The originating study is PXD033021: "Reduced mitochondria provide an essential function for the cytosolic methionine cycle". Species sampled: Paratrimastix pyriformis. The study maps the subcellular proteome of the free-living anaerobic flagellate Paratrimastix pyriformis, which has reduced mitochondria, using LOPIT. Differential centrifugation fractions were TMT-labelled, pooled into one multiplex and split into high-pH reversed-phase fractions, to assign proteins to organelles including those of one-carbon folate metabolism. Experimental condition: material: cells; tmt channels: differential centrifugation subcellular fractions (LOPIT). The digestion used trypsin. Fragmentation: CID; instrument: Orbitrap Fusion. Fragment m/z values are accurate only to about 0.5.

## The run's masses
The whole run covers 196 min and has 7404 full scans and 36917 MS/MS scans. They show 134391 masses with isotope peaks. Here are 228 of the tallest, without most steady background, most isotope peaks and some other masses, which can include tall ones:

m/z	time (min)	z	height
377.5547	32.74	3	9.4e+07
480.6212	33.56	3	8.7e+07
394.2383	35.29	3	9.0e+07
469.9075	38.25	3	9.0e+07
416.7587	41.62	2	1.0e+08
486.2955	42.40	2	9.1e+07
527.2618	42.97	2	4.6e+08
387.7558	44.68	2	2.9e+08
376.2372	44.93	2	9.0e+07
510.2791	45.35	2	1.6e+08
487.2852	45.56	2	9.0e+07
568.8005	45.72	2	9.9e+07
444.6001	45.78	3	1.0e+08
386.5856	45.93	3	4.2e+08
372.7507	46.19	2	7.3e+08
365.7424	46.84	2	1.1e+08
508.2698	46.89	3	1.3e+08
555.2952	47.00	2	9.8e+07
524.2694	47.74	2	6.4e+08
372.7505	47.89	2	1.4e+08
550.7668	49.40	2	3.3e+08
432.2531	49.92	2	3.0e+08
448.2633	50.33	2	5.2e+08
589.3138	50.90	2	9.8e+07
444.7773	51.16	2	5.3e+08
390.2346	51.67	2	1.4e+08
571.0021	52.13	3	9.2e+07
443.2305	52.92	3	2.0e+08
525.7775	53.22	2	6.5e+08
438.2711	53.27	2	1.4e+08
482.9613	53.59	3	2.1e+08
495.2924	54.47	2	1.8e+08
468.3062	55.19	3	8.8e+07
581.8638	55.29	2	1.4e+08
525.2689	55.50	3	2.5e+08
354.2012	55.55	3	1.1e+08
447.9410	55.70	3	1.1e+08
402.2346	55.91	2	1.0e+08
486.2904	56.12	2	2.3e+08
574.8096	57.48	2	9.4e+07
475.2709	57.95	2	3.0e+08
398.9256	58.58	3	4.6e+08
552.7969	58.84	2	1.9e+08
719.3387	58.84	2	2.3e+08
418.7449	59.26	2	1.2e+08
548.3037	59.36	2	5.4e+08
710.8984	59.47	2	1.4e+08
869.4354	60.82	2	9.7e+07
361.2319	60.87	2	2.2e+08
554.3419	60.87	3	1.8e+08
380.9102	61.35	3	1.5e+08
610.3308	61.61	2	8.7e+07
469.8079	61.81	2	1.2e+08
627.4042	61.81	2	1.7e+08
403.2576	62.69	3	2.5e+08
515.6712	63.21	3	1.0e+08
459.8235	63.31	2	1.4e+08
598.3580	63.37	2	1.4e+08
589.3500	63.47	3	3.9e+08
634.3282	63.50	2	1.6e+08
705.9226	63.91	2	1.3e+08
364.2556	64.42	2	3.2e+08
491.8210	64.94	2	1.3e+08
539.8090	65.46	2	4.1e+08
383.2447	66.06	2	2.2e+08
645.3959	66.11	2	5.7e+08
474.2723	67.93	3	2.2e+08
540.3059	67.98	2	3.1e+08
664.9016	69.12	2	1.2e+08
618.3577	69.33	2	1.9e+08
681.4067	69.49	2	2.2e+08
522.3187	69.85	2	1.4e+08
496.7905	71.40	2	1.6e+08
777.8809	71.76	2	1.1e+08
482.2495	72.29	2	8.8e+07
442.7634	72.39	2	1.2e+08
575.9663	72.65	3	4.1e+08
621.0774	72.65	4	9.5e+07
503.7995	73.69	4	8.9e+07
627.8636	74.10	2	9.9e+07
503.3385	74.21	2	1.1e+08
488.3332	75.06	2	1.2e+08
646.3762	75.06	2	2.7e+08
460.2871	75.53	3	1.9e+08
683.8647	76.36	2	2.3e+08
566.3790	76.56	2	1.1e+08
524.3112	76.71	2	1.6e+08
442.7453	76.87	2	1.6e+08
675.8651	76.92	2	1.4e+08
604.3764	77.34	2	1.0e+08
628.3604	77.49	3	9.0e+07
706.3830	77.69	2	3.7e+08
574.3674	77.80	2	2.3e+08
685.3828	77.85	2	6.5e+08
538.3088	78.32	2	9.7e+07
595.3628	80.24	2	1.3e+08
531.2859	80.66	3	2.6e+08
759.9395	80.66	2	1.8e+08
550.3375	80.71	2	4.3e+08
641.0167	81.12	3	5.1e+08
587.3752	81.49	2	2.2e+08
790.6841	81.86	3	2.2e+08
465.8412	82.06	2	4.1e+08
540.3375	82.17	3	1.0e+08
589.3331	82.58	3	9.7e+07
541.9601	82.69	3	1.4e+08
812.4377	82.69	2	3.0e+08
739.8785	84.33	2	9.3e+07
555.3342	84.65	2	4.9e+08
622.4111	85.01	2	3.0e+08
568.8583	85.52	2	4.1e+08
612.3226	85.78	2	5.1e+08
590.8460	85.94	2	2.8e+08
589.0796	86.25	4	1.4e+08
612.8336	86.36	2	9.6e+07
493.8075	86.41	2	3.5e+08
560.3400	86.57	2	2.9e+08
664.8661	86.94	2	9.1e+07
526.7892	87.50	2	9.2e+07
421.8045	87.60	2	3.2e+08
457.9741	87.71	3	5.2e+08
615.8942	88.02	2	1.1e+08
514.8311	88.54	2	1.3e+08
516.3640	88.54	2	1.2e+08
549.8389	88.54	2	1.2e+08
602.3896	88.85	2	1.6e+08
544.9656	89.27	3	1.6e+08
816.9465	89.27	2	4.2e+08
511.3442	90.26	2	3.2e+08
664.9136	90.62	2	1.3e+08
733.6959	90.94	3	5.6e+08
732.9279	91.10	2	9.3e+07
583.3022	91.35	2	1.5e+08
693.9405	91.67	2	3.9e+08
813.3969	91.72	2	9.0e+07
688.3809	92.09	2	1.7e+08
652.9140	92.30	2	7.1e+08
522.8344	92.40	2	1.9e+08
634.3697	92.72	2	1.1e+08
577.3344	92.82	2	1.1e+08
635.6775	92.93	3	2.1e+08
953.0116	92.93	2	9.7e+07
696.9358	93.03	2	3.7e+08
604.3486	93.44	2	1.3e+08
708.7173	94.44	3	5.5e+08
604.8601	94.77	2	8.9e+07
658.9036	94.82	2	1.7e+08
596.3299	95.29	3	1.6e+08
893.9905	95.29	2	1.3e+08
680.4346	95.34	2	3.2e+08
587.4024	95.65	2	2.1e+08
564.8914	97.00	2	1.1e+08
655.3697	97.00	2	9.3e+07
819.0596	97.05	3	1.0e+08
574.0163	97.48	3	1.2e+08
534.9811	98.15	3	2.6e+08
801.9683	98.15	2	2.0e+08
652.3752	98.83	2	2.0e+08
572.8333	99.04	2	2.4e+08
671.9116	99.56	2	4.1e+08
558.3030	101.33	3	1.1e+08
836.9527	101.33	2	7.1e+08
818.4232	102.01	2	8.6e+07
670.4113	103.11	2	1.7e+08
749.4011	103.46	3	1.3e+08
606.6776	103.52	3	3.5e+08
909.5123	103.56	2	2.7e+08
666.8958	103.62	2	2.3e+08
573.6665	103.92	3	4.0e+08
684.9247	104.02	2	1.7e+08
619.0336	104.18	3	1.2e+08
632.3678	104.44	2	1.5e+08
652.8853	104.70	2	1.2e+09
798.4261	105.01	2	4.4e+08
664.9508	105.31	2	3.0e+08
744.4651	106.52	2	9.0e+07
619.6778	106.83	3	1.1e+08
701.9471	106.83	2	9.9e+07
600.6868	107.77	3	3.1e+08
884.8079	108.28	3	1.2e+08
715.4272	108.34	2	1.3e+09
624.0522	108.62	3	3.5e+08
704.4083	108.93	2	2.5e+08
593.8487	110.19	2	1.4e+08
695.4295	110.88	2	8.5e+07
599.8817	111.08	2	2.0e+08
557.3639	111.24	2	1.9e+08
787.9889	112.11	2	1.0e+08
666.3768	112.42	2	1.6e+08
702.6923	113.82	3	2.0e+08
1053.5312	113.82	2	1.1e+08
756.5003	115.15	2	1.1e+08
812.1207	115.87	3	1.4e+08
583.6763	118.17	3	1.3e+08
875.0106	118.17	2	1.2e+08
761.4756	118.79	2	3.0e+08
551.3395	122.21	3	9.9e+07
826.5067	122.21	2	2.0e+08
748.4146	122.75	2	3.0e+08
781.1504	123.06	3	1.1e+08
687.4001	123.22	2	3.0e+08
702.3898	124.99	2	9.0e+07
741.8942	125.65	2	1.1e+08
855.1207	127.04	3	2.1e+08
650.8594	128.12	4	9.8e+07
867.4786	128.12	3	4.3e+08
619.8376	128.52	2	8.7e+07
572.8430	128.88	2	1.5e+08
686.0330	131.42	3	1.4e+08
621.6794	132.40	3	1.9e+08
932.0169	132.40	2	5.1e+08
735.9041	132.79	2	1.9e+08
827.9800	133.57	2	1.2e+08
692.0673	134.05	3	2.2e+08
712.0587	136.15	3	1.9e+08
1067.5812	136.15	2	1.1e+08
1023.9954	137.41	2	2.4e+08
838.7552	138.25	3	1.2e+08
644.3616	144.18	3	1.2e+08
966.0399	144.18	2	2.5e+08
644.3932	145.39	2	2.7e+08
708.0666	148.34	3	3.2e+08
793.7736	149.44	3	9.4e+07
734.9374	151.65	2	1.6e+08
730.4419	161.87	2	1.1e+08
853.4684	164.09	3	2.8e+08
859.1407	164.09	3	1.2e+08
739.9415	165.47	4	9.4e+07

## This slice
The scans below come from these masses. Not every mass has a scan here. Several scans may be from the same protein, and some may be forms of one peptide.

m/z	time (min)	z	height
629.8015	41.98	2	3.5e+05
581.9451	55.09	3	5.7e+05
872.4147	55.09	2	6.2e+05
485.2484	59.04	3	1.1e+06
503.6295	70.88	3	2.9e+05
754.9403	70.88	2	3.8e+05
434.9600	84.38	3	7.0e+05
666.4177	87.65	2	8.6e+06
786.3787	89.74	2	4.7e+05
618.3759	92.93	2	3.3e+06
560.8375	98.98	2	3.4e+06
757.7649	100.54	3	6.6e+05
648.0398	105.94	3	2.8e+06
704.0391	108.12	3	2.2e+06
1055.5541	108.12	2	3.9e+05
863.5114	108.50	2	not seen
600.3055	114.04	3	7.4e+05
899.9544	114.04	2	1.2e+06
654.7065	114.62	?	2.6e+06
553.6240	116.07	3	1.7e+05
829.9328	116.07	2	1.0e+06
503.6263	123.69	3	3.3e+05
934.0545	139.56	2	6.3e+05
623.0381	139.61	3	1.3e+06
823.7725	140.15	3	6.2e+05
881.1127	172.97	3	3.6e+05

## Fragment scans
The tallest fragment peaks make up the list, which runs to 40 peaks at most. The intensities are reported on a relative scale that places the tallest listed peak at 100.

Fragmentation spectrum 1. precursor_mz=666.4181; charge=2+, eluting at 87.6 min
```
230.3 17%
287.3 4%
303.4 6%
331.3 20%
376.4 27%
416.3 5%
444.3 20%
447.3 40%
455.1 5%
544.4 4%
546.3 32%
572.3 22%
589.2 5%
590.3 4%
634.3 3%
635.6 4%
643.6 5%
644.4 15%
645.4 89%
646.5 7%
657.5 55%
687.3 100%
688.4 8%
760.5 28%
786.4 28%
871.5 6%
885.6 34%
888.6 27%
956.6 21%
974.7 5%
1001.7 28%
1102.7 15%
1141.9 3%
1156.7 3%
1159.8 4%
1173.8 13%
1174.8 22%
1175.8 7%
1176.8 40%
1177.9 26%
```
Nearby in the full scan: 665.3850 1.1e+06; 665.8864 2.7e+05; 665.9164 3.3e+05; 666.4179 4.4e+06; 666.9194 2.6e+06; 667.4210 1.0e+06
Plausible peptides:
1. (+229.16)-TLQDVVAK(+229.16): 0.99
Protein: tryptophan--tRNA ligase (PAPYR_5765, A0ABQ8UH60)
Fragment matches: 376.4 is y1 +K(+229.16), 447.3 is y2 +A, 546.3 is y3 +V, 645.4 is y4 +V, 760.5 is y5 +D, 888.6 is y6 +Q, 1001.7 is y7 +L, 331.3 is b1 +(+229.16)-T, 444.3 is b2 +L, 572.3 is b3 +Q, 687.3 is b4 +D, 786.4 is b5 +V, 885.6 is b6 +V, 956.6 is b7 +A, 871.5 is y6-NH3, 303.4 is a1, 416.3 is a2, 544.4 is a3, 657.5 is parent-H2O^2+, 646.5 is y4 13C, 688.4 is b4 13C

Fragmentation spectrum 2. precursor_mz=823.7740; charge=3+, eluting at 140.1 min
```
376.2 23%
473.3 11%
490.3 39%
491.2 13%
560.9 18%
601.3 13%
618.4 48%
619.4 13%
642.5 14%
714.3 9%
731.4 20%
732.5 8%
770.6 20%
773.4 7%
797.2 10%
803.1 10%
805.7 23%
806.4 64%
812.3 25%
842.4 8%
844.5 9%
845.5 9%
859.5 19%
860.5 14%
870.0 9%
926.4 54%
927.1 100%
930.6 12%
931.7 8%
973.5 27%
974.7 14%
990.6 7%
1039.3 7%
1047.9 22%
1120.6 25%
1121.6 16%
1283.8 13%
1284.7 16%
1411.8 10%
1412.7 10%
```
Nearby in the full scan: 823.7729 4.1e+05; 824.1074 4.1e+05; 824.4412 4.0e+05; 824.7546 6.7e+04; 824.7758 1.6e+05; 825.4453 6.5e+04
Plausible peptides:
1. (+229.16)-SLDDLAEFYQQAQLQNK(+229.16): 0.99
Protein: RAB36 member RAS oncogene family protein (PAPYR_5851, A0ABQ8UGS7)
Fragment matches: 376.2 is y1 +K(+229.16), 490.3 is y2 +N, 618.4 is y3 +Q, 731.4 is y4 +L, 859.5 is y5 +Q, 930.6 is y6 +A, 773.4 is b5, 844.5 is b6 +A, 973.5 is b7 +E, 1120.6 is b8 +F, 560.9 is b8^2+, 1283.8 is b9 +Y, 642.5 is b9^2+, 1411.8 is b10 +Q, 770.6 is b11^2+ +Q, 870.0 is b13^2+ +AQ, 926.4 is b14^2+ +L, 990.6 is b15^2+ +Q, 1047.9 is b16^2+ +N, 473.3 is y2-NH3, 601.3 is y3-NH3, 714.3 is y4-NH3, 797.2 is b12-H2O^2+, 491.2 is y2 13C, 619.4 is y3 13C, 732.5 is y4 13C, 931.7 is y6 13C, 974.7 is b7 13C, 1121.6 is b8 13C, 1412.7 is b10 13C

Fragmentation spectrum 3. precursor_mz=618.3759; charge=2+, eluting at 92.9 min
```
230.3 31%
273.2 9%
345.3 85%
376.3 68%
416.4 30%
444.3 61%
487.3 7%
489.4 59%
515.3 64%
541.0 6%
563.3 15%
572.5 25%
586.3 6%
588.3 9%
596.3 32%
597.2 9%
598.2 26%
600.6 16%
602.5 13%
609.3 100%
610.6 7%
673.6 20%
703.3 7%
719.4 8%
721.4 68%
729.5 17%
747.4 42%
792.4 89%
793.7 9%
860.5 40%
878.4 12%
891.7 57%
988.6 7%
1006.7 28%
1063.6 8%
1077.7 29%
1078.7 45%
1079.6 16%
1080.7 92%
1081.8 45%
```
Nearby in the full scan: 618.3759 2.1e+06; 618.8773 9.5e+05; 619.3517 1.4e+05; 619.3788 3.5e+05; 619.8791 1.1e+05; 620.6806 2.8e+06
Plausible peptides:
1. (+229.16)-DVATMLK(+229.16): 0.98
Protein: tryptophan--tRNA ligase (PAPYR_5765, A0ABQ8UH60)
Fragment matches: 376.3 is y1 +K(+229.16), 489.4 is y2 +L, 721.4 is y4 +TM, 792.4 is y5 +A, 891.7 is y6 +V, 345.3 is b1 +(+229.16)-D, 444.3 is b2 +V, 515.3 is b3 +A, 747.4 is b5 +TM, 860.5 is b6 +L, 602.5 is y3-H2O, 703.3 is y4-H2O, 598.2 is b4-H2O, 729.5 is b5-H2O, 416.4 is a2, 487.3 is a3, 719.4 is a5, 609.3 is parent-H2O^2+

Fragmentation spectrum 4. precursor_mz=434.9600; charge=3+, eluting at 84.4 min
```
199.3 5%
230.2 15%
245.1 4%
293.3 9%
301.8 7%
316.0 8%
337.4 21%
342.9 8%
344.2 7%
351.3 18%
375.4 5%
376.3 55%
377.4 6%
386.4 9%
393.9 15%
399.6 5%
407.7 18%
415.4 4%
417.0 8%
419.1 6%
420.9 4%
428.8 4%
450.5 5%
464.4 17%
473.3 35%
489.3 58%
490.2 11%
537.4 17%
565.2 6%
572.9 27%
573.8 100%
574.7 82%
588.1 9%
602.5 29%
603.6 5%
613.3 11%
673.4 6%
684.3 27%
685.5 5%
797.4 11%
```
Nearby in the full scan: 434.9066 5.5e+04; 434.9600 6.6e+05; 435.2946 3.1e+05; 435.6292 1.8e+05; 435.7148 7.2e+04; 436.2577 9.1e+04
Plausible peptides:
1. (+229.16)-RPFALLK(+229.16): 0.99
Protein: Uncharacterized protein (PAPYR_4684, A0ABQ8UPE0)
Fragment matches: 376.3 is y1 +K(+229.16), 489.3 is y2 +L, 602.5 is y3 +L, 301.8 is y3^2+, 673.4 is y4 +A, 337.4 is y4^2+, 386.4 is b1 +(+229.16)-R, 351.3 is b4^2+ +PFA, 407.7 is b5^2+ +L, 464.4 is b6^2+ +L, 613.3 is b3-NH3, 377.4 is y1 13C, 490.2 is y2 13C, 603.6 is y3 13C

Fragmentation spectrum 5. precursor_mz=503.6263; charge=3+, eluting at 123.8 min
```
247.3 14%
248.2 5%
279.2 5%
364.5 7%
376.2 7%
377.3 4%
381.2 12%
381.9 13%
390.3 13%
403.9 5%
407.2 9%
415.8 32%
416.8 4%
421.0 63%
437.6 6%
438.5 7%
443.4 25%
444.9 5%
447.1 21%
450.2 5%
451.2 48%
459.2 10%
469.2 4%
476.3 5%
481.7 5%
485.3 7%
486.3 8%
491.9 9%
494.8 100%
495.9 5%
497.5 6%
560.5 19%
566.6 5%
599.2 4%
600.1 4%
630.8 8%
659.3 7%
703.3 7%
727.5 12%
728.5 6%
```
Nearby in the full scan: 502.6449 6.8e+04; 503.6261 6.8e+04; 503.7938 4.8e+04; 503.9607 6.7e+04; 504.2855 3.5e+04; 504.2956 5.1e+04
Plausible peptides:
1. (+229.16)-GSATLFSLIQSR: 0.65
Protein: Pyrophosphate:fructose 6-phosphate phosphotransferase (PAPYR_7759, A0ABQ8UHM6), if the peptide is right
Fragment matches: 390.3 is y3 +QSR, 703.3 is y6 +SLI, 659.3 is b5, 447.1 is b7^2+ +FS, 560.5 is b9^2+ +LI, 485.3 is y4-H2O, 486.3 is y4-NH3, 494.8 is b8-H2O^2+

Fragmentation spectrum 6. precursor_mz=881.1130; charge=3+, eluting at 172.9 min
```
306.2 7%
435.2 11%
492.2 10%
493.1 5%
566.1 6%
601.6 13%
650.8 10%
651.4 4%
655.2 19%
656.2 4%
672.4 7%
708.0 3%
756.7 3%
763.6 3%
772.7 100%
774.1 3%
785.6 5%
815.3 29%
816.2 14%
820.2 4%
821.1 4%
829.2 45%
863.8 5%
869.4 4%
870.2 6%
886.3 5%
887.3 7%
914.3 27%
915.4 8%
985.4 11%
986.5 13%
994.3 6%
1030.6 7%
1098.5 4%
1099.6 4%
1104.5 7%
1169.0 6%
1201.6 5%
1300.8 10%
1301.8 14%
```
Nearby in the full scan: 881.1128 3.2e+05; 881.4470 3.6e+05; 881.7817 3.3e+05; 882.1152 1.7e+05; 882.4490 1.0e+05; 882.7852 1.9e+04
Plausible peptides:
1. (+229.16)-VFPVLTDEAVNELVAC(+57.02)YGEMR: 0.99
Protein: DNA helicase (PAPYR_487, A0ABQ8UY60)
Fragment matches: 306.2 is y2 +MR, 435.2 is y3 +E, 492.2 is y4 +G, 655.2 is y5 +Y, 815.3 is y6 +C(+57.02), 886.3 is y7 +A, 985.4 is y8 +V, 1098.5 is y9 +L, 821.1 is y14^2+, 672.4 is b4, 785.6 is b5 +L, 1201.6 is b9, 601.6 is b9^2+, 1300.8 is b10 +V, 650.8 is b10^2+, 708.0 is b11^2+ +N, 772.7 is b12^2+ +E, 829.2 is b13^2+ +L, 914.3 is b15^2+ +VA, 763.6 is b12-H2O^2+, 493.1 is y4 13C, 656.2 is y5 13C, 816.2 is y6 13C

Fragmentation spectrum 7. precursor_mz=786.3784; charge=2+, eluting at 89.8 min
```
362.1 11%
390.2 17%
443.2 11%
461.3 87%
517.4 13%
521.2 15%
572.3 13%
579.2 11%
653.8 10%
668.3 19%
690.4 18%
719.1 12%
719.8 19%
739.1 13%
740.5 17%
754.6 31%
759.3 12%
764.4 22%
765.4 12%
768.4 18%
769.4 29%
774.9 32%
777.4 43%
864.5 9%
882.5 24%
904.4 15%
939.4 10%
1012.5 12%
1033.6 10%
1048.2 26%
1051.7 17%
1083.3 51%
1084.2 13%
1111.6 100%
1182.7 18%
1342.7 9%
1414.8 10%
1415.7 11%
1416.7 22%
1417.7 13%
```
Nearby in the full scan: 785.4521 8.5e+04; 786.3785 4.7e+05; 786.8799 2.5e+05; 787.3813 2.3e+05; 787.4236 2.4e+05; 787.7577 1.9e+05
Plausible peptides:
1. (+229.16)-C(+57.02)MFTIGGDGTQR: 0.99
Protein: Pyrophosphate:fructose 6-phosphate phosphotransferase (PAPYR_7759, A0ABQ8UHM6)
Fragment matches: 461.3 is y4, 690.4 is y7 +GGD, 904.4 is y9 +TI, 1051.7 is y10 +F, 1182.7 is y11 +M, 390.2 is b1 +(+229.16)-C(+57.02), 521.2 is b2 +M, 668.3 is b3 +F, 769.4 is b4 +T, 882.5 is b5 +I, 939.4 is b6 +G, 1111.6 is b8 +GD, 443.2 is y4-H2O, 1033.6 is y10-H2O, 864.5 is b5-H2O, 362.1 is a1, 777.4 is parent-H2O^2+

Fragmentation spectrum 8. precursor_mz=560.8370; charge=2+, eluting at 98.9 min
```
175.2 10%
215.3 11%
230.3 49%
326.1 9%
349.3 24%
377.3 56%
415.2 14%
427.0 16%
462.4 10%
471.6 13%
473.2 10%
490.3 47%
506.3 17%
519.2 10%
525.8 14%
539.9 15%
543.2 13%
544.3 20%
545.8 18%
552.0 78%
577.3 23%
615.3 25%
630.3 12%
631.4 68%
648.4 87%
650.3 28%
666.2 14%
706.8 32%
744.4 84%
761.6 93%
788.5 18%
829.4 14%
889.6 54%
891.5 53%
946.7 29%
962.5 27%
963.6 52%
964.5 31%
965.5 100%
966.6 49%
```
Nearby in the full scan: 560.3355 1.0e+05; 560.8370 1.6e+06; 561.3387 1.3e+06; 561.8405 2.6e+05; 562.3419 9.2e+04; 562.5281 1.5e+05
Plausible peptides:
1. (+229.16)-FLSALQGR: 0.99
Protein: tryptophan--tRNA ligase (PAPYR_5765, A0ABQ8UH60)
Fragment matches: 175.2 is y1 +R, 473.2 is y4 +LQG, 544.3 is y5 +A, 631.4 is y6 +S, 744.4 is y7 +L, 377.3 is b1 +(+229.16)-F, 490.3 is b2 +L, 577.3 is b3 +S, 648.4 is b4 +A, 761.6 is b5 +L, 889.6 is b6 +Q, 946.7 is b7 +G, 630.3 is b4-H2O, 349.3 is a1, 462.4 is a2, 552.0 is parent-H2O^2+

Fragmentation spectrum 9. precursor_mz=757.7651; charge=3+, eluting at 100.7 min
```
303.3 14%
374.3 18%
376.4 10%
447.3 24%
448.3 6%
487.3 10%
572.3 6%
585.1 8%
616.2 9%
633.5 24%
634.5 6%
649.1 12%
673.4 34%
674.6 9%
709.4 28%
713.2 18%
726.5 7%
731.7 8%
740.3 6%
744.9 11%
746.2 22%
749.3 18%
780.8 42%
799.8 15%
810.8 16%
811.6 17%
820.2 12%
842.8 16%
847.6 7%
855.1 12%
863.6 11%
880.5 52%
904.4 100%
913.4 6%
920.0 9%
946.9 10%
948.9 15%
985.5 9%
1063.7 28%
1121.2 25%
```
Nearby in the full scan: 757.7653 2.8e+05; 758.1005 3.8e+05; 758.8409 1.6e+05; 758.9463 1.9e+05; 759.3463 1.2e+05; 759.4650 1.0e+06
Plausible peptides:
1. (+229.16)-TVLHEVMEQQTISVAK(+229.16): 0.99
Protein: DNA helicase (PAPYR_487, A0ABQ8UY60)
Fragment matches: 376.4 is y1 +K(+229.16), 447.3 is y2 +A, 633.5 is y4 +SV, 746.2 is y5 +I, 847.6 is y6 +T, 731.7 is y11^2+, 585.1 is b8^2+, 649.1 is b9^2+ +Q, 713.2 is b10^2+ +Q, 820.2 is b12^2+ +TI, 863.6 is b13^2+ +S, 948.9 is b15^2+ +VA, 673.4 is y10-H2O^2+, 303.3 is a1, 880.5 is a6, 904.4 is b14-H2O^2+ or b14-NH3^2+, 448.3 is y2 13C, 634.5 is y4 13C

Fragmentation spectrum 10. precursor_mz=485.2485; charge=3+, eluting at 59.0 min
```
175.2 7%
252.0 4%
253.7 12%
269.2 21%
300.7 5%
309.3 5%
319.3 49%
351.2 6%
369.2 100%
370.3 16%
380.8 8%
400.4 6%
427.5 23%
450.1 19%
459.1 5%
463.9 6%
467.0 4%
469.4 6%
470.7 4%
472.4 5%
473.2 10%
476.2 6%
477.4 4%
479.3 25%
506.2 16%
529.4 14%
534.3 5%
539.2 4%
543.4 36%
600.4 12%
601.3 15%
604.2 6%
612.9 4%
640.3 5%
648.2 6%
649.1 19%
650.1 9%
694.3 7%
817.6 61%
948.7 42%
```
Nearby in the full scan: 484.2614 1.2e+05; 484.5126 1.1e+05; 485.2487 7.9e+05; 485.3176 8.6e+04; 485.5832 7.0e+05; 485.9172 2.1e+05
Plausible peptides:
1. (+229.16)-EIETDMHPPR: 0.99
Protein: Pyrophosphate:fructose 6-phosphate phosphotransferase (PAPYR_7759, A0ABQ8UHM6)
Fragment matches: 175.2 is y1 +R, 369.2 is y3 +PP, 506.2 is y4 +H, 253.7 is y4^2+, 319.3 is y5^2+ +M, 427.5 is y7^2+ +TD, 472.4 is b2 +(+229.16)-EI, 601.3 is b3 +E, 817.6 is b5 +TD, 948.7 is b6 +M, 543.4 is b7^2+ +H, 640.3 is b9^2+ +PP, 351.2 is y3-H2O, 400.4 is b5-H2O^2+, 534.3 is b7-H2O^2+, 479.3 is parent-H2O^3+, 370.3 is y3 13C

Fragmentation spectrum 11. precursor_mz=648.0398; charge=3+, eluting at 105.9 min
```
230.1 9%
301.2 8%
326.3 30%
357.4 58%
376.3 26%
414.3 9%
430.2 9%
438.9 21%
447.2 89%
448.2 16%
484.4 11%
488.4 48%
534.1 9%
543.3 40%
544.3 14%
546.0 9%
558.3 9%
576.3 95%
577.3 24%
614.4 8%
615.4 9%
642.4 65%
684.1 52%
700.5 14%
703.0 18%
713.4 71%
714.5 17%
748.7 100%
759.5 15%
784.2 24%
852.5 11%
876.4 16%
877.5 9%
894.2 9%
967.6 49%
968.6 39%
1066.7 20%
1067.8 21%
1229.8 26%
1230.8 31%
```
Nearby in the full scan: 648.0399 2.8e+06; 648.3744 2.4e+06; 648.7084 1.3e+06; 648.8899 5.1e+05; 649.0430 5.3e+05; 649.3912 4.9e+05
Plausible peptides:
1. (+229.16)-LAEVPIDVYHEAK(+229.16): 0.99
Protein: Ubiquitin carboxyl-terminal hydrolase 47 (PAPYR_2360, A0ABQ8UT95)
Fragment matches: 376.3 is y1 +K(+229.16), 447.2 is y2 +A, 576.3 is y3 +E, 713.4 is y4 +H, 357.4 is y4^2+, 876.4 is y5 +Y, 438.9 is y5^2+, 488.4 is y6^2+ +V, 326.3 is y6^3+, 546.0 is y7^2+ +D, 700.5 is y10^2+ +VPI, 414.3 is b2 +(+229.16)-LA, 543.3 is b3 +E, 642.4 is b4 +V, 852.5 is b6 +PI, 967.6 is b7 +D, 484.4 is b7^2+, 1066.7 is b8 +V, 1229.8 is b9 +Y, 615.4 is b9^2+, 684.1 is b10^2+ +H, 748.7 is b11^2+ +E, 784.2 is b12^2+ +A, 558.3 is y3-H2O, 614.4 is a4, 534.1 is b8^2+ or y12^3+, 448.2 is y2 13C, 544.3 is b3 13C, 577.3 is y3 13C, 714.5 is y4 13C, 877.5 is y5 13C

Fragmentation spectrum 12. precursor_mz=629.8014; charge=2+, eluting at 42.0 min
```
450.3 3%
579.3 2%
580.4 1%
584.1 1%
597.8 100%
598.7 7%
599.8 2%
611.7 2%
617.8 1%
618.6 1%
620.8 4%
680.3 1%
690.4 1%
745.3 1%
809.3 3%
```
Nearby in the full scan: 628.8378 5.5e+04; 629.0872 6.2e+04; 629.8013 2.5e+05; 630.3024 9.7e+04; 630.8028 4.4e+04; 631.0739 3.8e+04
Plausible peptides:
1. (+229.16)-M(+15.99)SSEEFQR: 0.90
Protein: DNA sliding clamp PCNA (PAPYR_299, A0ABQ8UY56)
Fragment matches: 450.3 is y3 +FQR, 809.3 is b5, 620.8 is parent-H2O^2+

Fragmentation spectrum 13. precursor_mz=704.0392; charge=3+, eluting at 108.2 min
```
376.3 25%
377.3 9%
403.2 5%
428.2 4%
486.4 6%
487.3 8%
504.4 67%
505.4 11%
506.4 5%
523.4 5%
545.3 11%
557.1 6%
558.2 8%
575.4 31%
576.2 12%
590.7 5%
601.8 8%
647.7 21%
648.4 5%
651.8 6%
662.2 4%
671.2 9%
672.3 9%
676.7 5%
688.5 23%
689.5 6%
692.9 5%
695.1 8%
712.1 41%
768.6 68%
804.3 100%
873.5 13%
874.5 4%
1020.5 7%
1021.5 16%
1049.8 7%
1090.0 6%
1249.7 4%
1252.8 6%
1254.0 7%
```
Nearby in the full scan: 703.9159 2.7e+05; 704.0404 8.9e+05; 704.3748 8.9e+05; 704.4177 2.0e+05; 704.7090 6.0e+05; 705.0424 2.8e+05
Plausible peptides:
1. (+229.16)-ANANDSAFC(+57.02)IELAQK(+229.16): 0.99
Protein: Pyrophosphate:fructose 6-phosphate phosphotransferase (PAPYR_7759, A0ABQ8UHM6)
Fragment matches: 376.3 is y1 +K(+229.16), 504.4 is y2 +Q, 575.4 is y3 +A, 688.5 is y4 +L, 873.5 is b7, 1020.5 is b8 +F, 647.7 is b10^2+ +C(+57.02)I, 712.1 is b11^2+ +E, 768.6 is b12^2+ +L, 804.3 is b13^2+ +A, 487.3 is y2-NH3, 428.2 is b7-H2O^2+, 377.3 is y1 13C, 505.4 is y2 13C, 576.2 is y3 13C, 874.5 is b7 13C

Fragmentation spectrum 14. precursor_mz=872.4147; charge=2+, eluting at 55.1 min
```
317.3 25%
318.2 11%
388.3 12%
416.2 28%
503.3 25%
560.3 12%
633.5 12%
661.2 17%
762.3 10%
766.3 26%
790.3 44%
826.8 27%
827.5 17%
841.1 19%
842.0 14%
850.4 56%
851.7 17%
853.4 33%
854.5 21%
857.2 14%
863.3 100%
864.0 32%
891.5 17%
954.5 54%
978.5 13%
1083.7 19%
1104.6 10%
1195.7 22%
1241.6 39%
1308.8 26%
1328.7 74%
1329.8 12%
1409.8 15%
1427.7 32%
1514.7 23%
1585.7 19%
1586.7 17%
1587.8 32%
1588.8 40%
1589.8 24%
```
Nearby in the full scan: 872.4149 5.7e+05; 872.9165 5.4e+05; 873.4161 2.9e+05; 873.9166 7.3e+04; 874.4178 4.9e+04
Plausible peptides:
1. (+229.16)-SVSGTETSGC(+57.02)ITC(+57.02)R: 0.99
Protein: DNA sliding clamp PCNA (PAPYR_299, A0ABQ8UY56)
Fragment matches: 766.3 is y6, 853.4 is y7 +S, 954.5 is y8 +T, 1083.7 is y9 +E, 1241.6 is y11 +GT, 1328.7 is y12 +S, 1427.7 is y13 +V, 317.3 is b1 +(+229.16)-S, 416.2 is b2 +V, 503.3 is b3 +S, 560.3 is b4 +G, 661.2 is b5 +T, 790.3 is b6 +E, 891.5 is b7 +T, 978.5 is b8 +S, 1195.7 is b10 +GC(+57.02), 1308.8 is b11 +I, 1409.8 is b12 +T, 388.3 is a2, 633.5 is a5, 762.3 is a6, 863.3 is parent-H2O^2+, 854.5 is y7 13C, 1329.8 is y12 13C

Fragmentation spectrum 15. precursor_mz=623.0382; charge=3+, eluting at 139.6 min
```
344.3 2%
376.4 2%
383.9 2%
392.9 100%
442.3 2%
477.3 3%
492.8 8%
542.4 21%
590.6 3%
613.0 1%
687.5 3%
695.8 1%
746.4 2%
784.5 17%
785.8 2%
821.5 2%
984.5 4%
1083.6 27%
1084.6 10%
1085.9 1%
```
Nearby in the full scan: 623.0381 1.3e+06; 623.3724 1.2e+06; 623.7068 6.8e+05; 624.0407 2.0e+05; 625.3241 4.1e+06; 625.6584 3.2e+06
Plausible peptides:
1. (+229.16)-YSLDLYVPPLTK(+229.16): 0.99
Protein: Uncharacterized protein (PAPYR_44, A0ABQ8UVE8)
Fragment matches: 376.4 is y1 +K(+229.16), 477.3 is y2 +T, 590.6 is y3 +L, 687.5 is y4 +P, 784.5 is y5 +P, 392.9 is y5^2+, 821.5 is b5, 984.5 is b6 +Y, 492.8 is b6^2+, 1083.6 is b7 +V, 542.4 is b7^2+, 746.4 is b11^2+, 1084.6 is b7 13C

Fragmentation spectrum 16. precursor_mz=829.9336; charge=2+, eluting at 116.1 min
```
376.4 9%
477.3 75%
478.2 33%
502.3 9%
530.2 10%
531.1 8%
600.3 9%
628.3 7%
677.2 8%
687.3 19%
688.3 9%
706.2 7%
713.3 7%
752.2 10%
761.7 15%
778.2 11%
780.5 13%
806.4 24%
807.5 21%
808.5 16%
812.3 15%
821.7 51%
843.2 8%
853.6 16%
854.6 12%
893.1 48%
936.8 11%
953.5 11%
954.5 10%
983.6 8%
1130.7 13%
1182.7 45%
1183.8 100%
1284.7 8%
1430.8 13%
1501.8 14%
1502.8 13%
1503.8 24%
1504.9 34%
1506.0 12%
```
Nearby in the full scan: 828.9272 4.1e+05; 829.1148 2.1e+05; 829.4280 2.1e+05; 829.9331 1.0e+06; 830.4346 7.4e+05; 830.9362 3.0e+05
Plausible peptides:
1. (+229.16)-GGWFEFNDTK(+229.16): 0.99
Protein: Ubiquitin carboxyl-terminal hydrolase 47 (PAPYR_2360, A0ABQ8UT95)
Fragment matches: 376.4 is y1 +K(+229.16), 477.3 is y2 +T, 706.2 is y4 +ND, 853.6 is y5 +F, 687.3 is y9^2+, 530.2 is b3 +(+229.16)-GGW, 677.2 is b4 +F, 806.4 is b5 +E, 953.5 is b6 +F, 1182.7 is b8 +ND, 502.3 is a3

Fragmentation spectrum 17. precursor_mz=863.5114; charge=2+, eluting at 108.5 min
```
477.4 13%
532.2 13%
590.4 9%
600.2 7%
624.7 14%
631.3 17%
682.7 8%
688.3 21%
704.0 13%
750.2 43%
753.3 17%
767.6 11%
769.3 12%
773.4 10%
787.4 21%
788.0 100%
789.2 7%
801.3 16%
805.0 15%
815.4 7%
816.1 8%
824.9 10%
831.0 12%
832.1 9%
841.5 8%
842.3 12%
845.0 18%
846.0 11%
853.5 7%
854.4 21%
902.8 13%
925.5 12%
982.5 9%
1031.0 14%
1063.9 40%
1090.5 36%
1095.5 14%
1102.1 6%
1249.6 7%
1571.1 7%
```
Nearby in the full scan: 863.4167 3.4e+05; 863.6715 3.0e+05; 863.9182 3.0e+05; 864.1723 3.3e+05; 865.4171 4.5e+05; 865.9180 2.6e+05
Plausible peptides:
1. (+229.16)-GSSAVGLTAYITK(+229.16): 0.99
Protein: DNA helicase (PAPYR_487, A0ABQ8UY60)
Fragment matches: 477.4 is y2 +TK(+229.16), 590.4 is y3 +I, 753.3 is y4 +Y, 925.5 is y6 +TA, 1095.5 is y8 +GL, 532.2 is b4, 631.3 is b5 +V, 688.3 is b6 +G, 801.3 is b7 +L, 1249.6 is b11, 773.4 is a7, 854.4 is parent-H2O^2+

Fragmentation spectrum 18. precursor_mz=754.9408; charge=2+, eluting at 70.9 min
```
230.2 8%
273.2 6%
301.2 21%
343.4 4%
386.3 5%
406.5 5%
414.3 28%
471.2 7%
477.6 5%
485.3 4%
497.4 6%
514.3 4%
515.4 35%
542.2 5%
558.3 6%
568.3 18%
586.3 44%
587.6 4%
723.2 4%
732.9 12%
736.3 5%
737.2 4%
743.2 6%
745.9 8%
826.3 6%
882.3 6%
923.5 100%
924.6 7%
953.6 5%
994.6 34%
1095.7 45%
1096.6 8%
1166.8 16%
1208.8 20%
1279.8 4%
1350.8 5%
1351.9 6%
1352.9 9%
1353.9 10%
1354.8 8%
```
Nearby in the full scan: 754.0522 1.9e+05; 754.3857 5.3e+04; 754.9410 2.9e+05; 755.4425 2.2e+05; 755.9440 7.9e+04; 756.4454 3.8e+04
Plausible peptides:
1. (+229.16)-ALTAPAGAAAAAPAR: 0.99
Protein: Ubiquitin carboxyl-terminal hydrolase 47 (PAPYR_2360, A0ABQ8UT95)
Fragment matches: 343.4 is y3 +PAR, 485.3 is y5 +AA, 923.5 is y11, 994.6 is y12 +A, 1208.8 is y14 +LT, 301.2 is b1 +(+229.16)-A, 515.4 is b3 +LT, 586.3 is b4 +A, 953.6 is b9, 1166.8 is b12 +AAA, 497.4 is b3-H2O, 568.3 is b4-H2O, 273.2 is a1, 386.3 is a2, 558.3 is a4, 414.3 is y4 or b2, 1095.7 is y13 or b11, 745.9 is parent-H2O^2+, 924.6 is y11 13C

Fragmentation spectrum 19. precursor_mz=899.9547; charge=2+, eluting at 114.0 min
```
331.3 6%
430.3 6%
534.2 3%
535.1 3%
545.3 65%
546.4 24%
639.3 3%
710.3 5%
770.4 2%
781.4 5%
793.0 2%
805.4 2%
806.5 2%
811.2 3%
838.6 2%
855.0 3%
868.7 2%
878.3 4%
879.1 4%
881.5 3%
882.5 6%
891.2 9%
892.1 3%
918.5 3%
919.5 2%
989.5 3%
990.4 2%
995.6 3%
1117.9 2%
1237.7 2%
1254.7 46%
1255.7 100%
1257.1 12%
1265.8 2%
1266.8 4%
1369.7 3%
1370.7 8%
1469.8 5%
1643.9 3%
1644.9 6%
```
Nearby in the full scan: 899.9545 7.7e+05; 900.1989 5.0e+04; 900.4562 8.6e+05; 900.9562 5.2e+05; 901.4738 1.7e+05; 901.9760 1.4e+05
Plausible peptides:
1. (+229.16)-TVDPYLAFEC(+57.02)AGAR: 0.99
Protein: Pyrophosphate:fructose 6-phosphate phosphotransferase (PAPYR_7759, A0ABQ8UHM6)
Fragment matches: 534.2 is y5, 881.5 is y8 +AFE, 1254.7 is y11 +PYL, 1369.7 is y12 +D, 331.3 is b1 +(+229.16)-T, 430.3 is b2 +V, 545.3 is b3 +D, 805.4 is b5 +PY, 918.5 is b6 +L, 989.5 is b7 +A, 1265.8 is b9 +FE, 891.2 is parent-H2O^2+, 546.4 is b3 13C, 919.5 is b6 13C, 990.4 is b7 13C

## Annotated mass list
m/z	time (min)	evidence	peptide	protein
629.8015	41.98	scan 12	(+229.16)-M(+15.99)SSEEFQR	DNA sliding clamp PCNA (A0ABQ8UY56)
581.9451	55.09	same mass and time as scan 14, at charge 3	(+229.16)-SVSGTETSGC(+57.02)ITC(+57.02)R	DNA sliding clamp PCNA (A0ABQ8UY56)
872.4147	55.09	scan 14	(+229.16)-SVSGTETSGC(+57.02)ITC(+57.02)R	DNA sliding clamp PCNA (A0ABQ8UY56)
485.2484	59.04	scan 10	(+229.16)-EIETDMHPPR	Pyrophosphate:fructose 6-phosphate phosphotransferase (A0ABQ8UHM6)
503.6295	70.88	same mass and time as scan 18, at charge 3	(+229.16)-ALTAPAGAAAAAPAR	Ubiquitin carboxyl-terminal hydrolase 47 (A0ABQ8UT95)
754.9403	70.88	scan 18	(+229.16)-ALTAPAGAAAAAPAR	Ubiquitin carboxyl-terminal hydrolase 47 (A0ABQ8UT95)
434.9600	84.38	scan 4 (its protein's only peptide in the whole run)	(+229.16)-RPFALLK(+229.16)	Uncharacterized protein (A0ABQ8UPE0) (rests on one peptide)
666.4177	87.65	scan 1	(+229.16)-TLQDVVAK(+229.16)	tryptophan--tRNA ligase (A0ABQ8UH60)
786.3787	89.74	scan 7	(+229.16)-C(+57.02)MFTIGGDGTQR	Pyrophosphate:fructose 6-phosphate phosphotransferase (A0ABQ8UHM6)
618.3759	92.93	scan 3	(+229.16)-DVATMLK(+229.16)	tryptophan--tRNA ligase (A0ABQ8UH60)
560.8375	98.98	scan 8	(+229.16)-FLSALQGR	tryptophan--tRNA ligase (A0ABQ8UH60)
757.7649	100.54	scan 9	(+229.16)-TVLHEVMEQQTISVAK(+229.16)	DNA helicase (A0ABQ8UY60)
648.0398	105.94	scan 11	(+229.16)-LAEVPIDVYHEAK(+229.16)	Ubiquitin carboxyl-terminal hydrolase 47 (A0ABQ8UT95)
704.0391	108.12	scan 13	(+229.16)-ANANDSAFC(+57.02)IELAQK(+229.16)	Pyrophosphate:fructose 6-phosphate phosphotransferase (A0ABQ8UHM6)
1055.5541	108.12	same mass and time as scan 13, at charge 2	(+229.16)-ANANDSAFC(+57.02)IELAQK(+229.16)	Pyrophosphate:fructose 6-phosphate phosphotransferase (A0ABQ8UHM6)
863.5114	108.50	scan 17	(+229.16)-GSSAVGLTAYITK(+229.16)	DNA helicase (A0ABQ8UY60)
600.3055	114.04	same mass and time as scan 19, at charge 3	(+229.16)-TVDPYLAFEC(+57.02)AGAR	Pyrophosphate:fructose 6-phosphate phosphotransferase (A0ABQ8UHM6)
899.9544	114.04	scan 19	(+229.16)-TVDPYLAFEC(+57.02)AGAR	Pyrophosphate:fructose 6-phosphate phosphotransferase (A0ABQ8UHM6)
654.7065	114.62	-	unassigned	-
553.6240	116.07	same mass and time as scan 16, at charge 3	(+229.16)-GGWFEFNDTK(+229.16)	Ubiquitin carboxyl-terminal hydrolase 47 (A0ABQ8UT95)
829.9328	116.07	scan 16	(+229.16)-GGWFEFNDTK(+229.16)	Ubiquitin carboxyl-terminal hydrolase 47 (A0ABQ8UT95)
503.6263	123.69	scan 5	(+229.16)-GSATLFSLIQSR (uncertain)	Pyrophosphate:fructose 6-phosphate phosphotransferase (A0ABQ8UHM6), if the peptide is right
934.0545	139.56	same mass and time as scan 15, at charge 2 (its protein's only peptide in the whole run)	(+229.16)-YSLDLYVPPLTK(+229.16)	Uncharacterized protein (A0ABQ8UVE8) (rests on one peptide)
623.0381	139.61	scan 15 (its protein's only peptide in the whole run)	(+229.16)-YSLDLYVPPLTK(+229.16)	Uncharacterized protein (A0ABQ8UVE8) (rests on one peptide)
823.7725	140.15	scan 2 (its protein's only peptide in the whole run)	(+229.16)-SLDDLAEFYQQAQLQNK(+229.16)	RAB36 member RAS oncogene family protein (A0ABQ8UGS7) (rests on one peptide)
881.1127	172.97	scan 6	(+229.16)-VFPVLTDEAVNELVAC(+57.02)YGEMR	DNA helicase (A0ABQ8UY60)

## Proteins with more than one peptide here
- Scans 1, 3 and 8: 3 peptides of tryptophan--tRNA ligase (PAPYR_5765, A0ABQ8UH60). These scans cover residues 281-287, 298-305 and 386-393 of its 2800 residues.
- Scans 6, 9 and 17: 3 peptides of DNA helicase (PAPYR_487, A0ABQ8UY60). These scans cover residues 159-171, 222-237 and 442-462 of its 613 residues.
- Scans 7, 10, 13 and 19: 4 peptides of Pyrophosphate:fructose 6-phosphate phosphotransferase (PAPYR_7759, A0ABQ8UHM6). These scans cover residues 15-24, 121-134, 236-247 and 532-546 of its 599 residues. Scan 5 may belong here too.
- Scans 11, 16 and 18: 3 peptides of Ubiquitin carboxyl-terminal hydrolase 47 (PAPYR_2360, A0ABQ8UT95). These scans cover residues 630-639, 780-792 and 1556-1570 of its 2256 residues.
- Scans 12 and 14: 2 peptides of DNA sliding clamp PCNA (PAPYR_299, A0ABQ8UY56). These scans cover residues 139-146 and 170-183 of its 280 residues.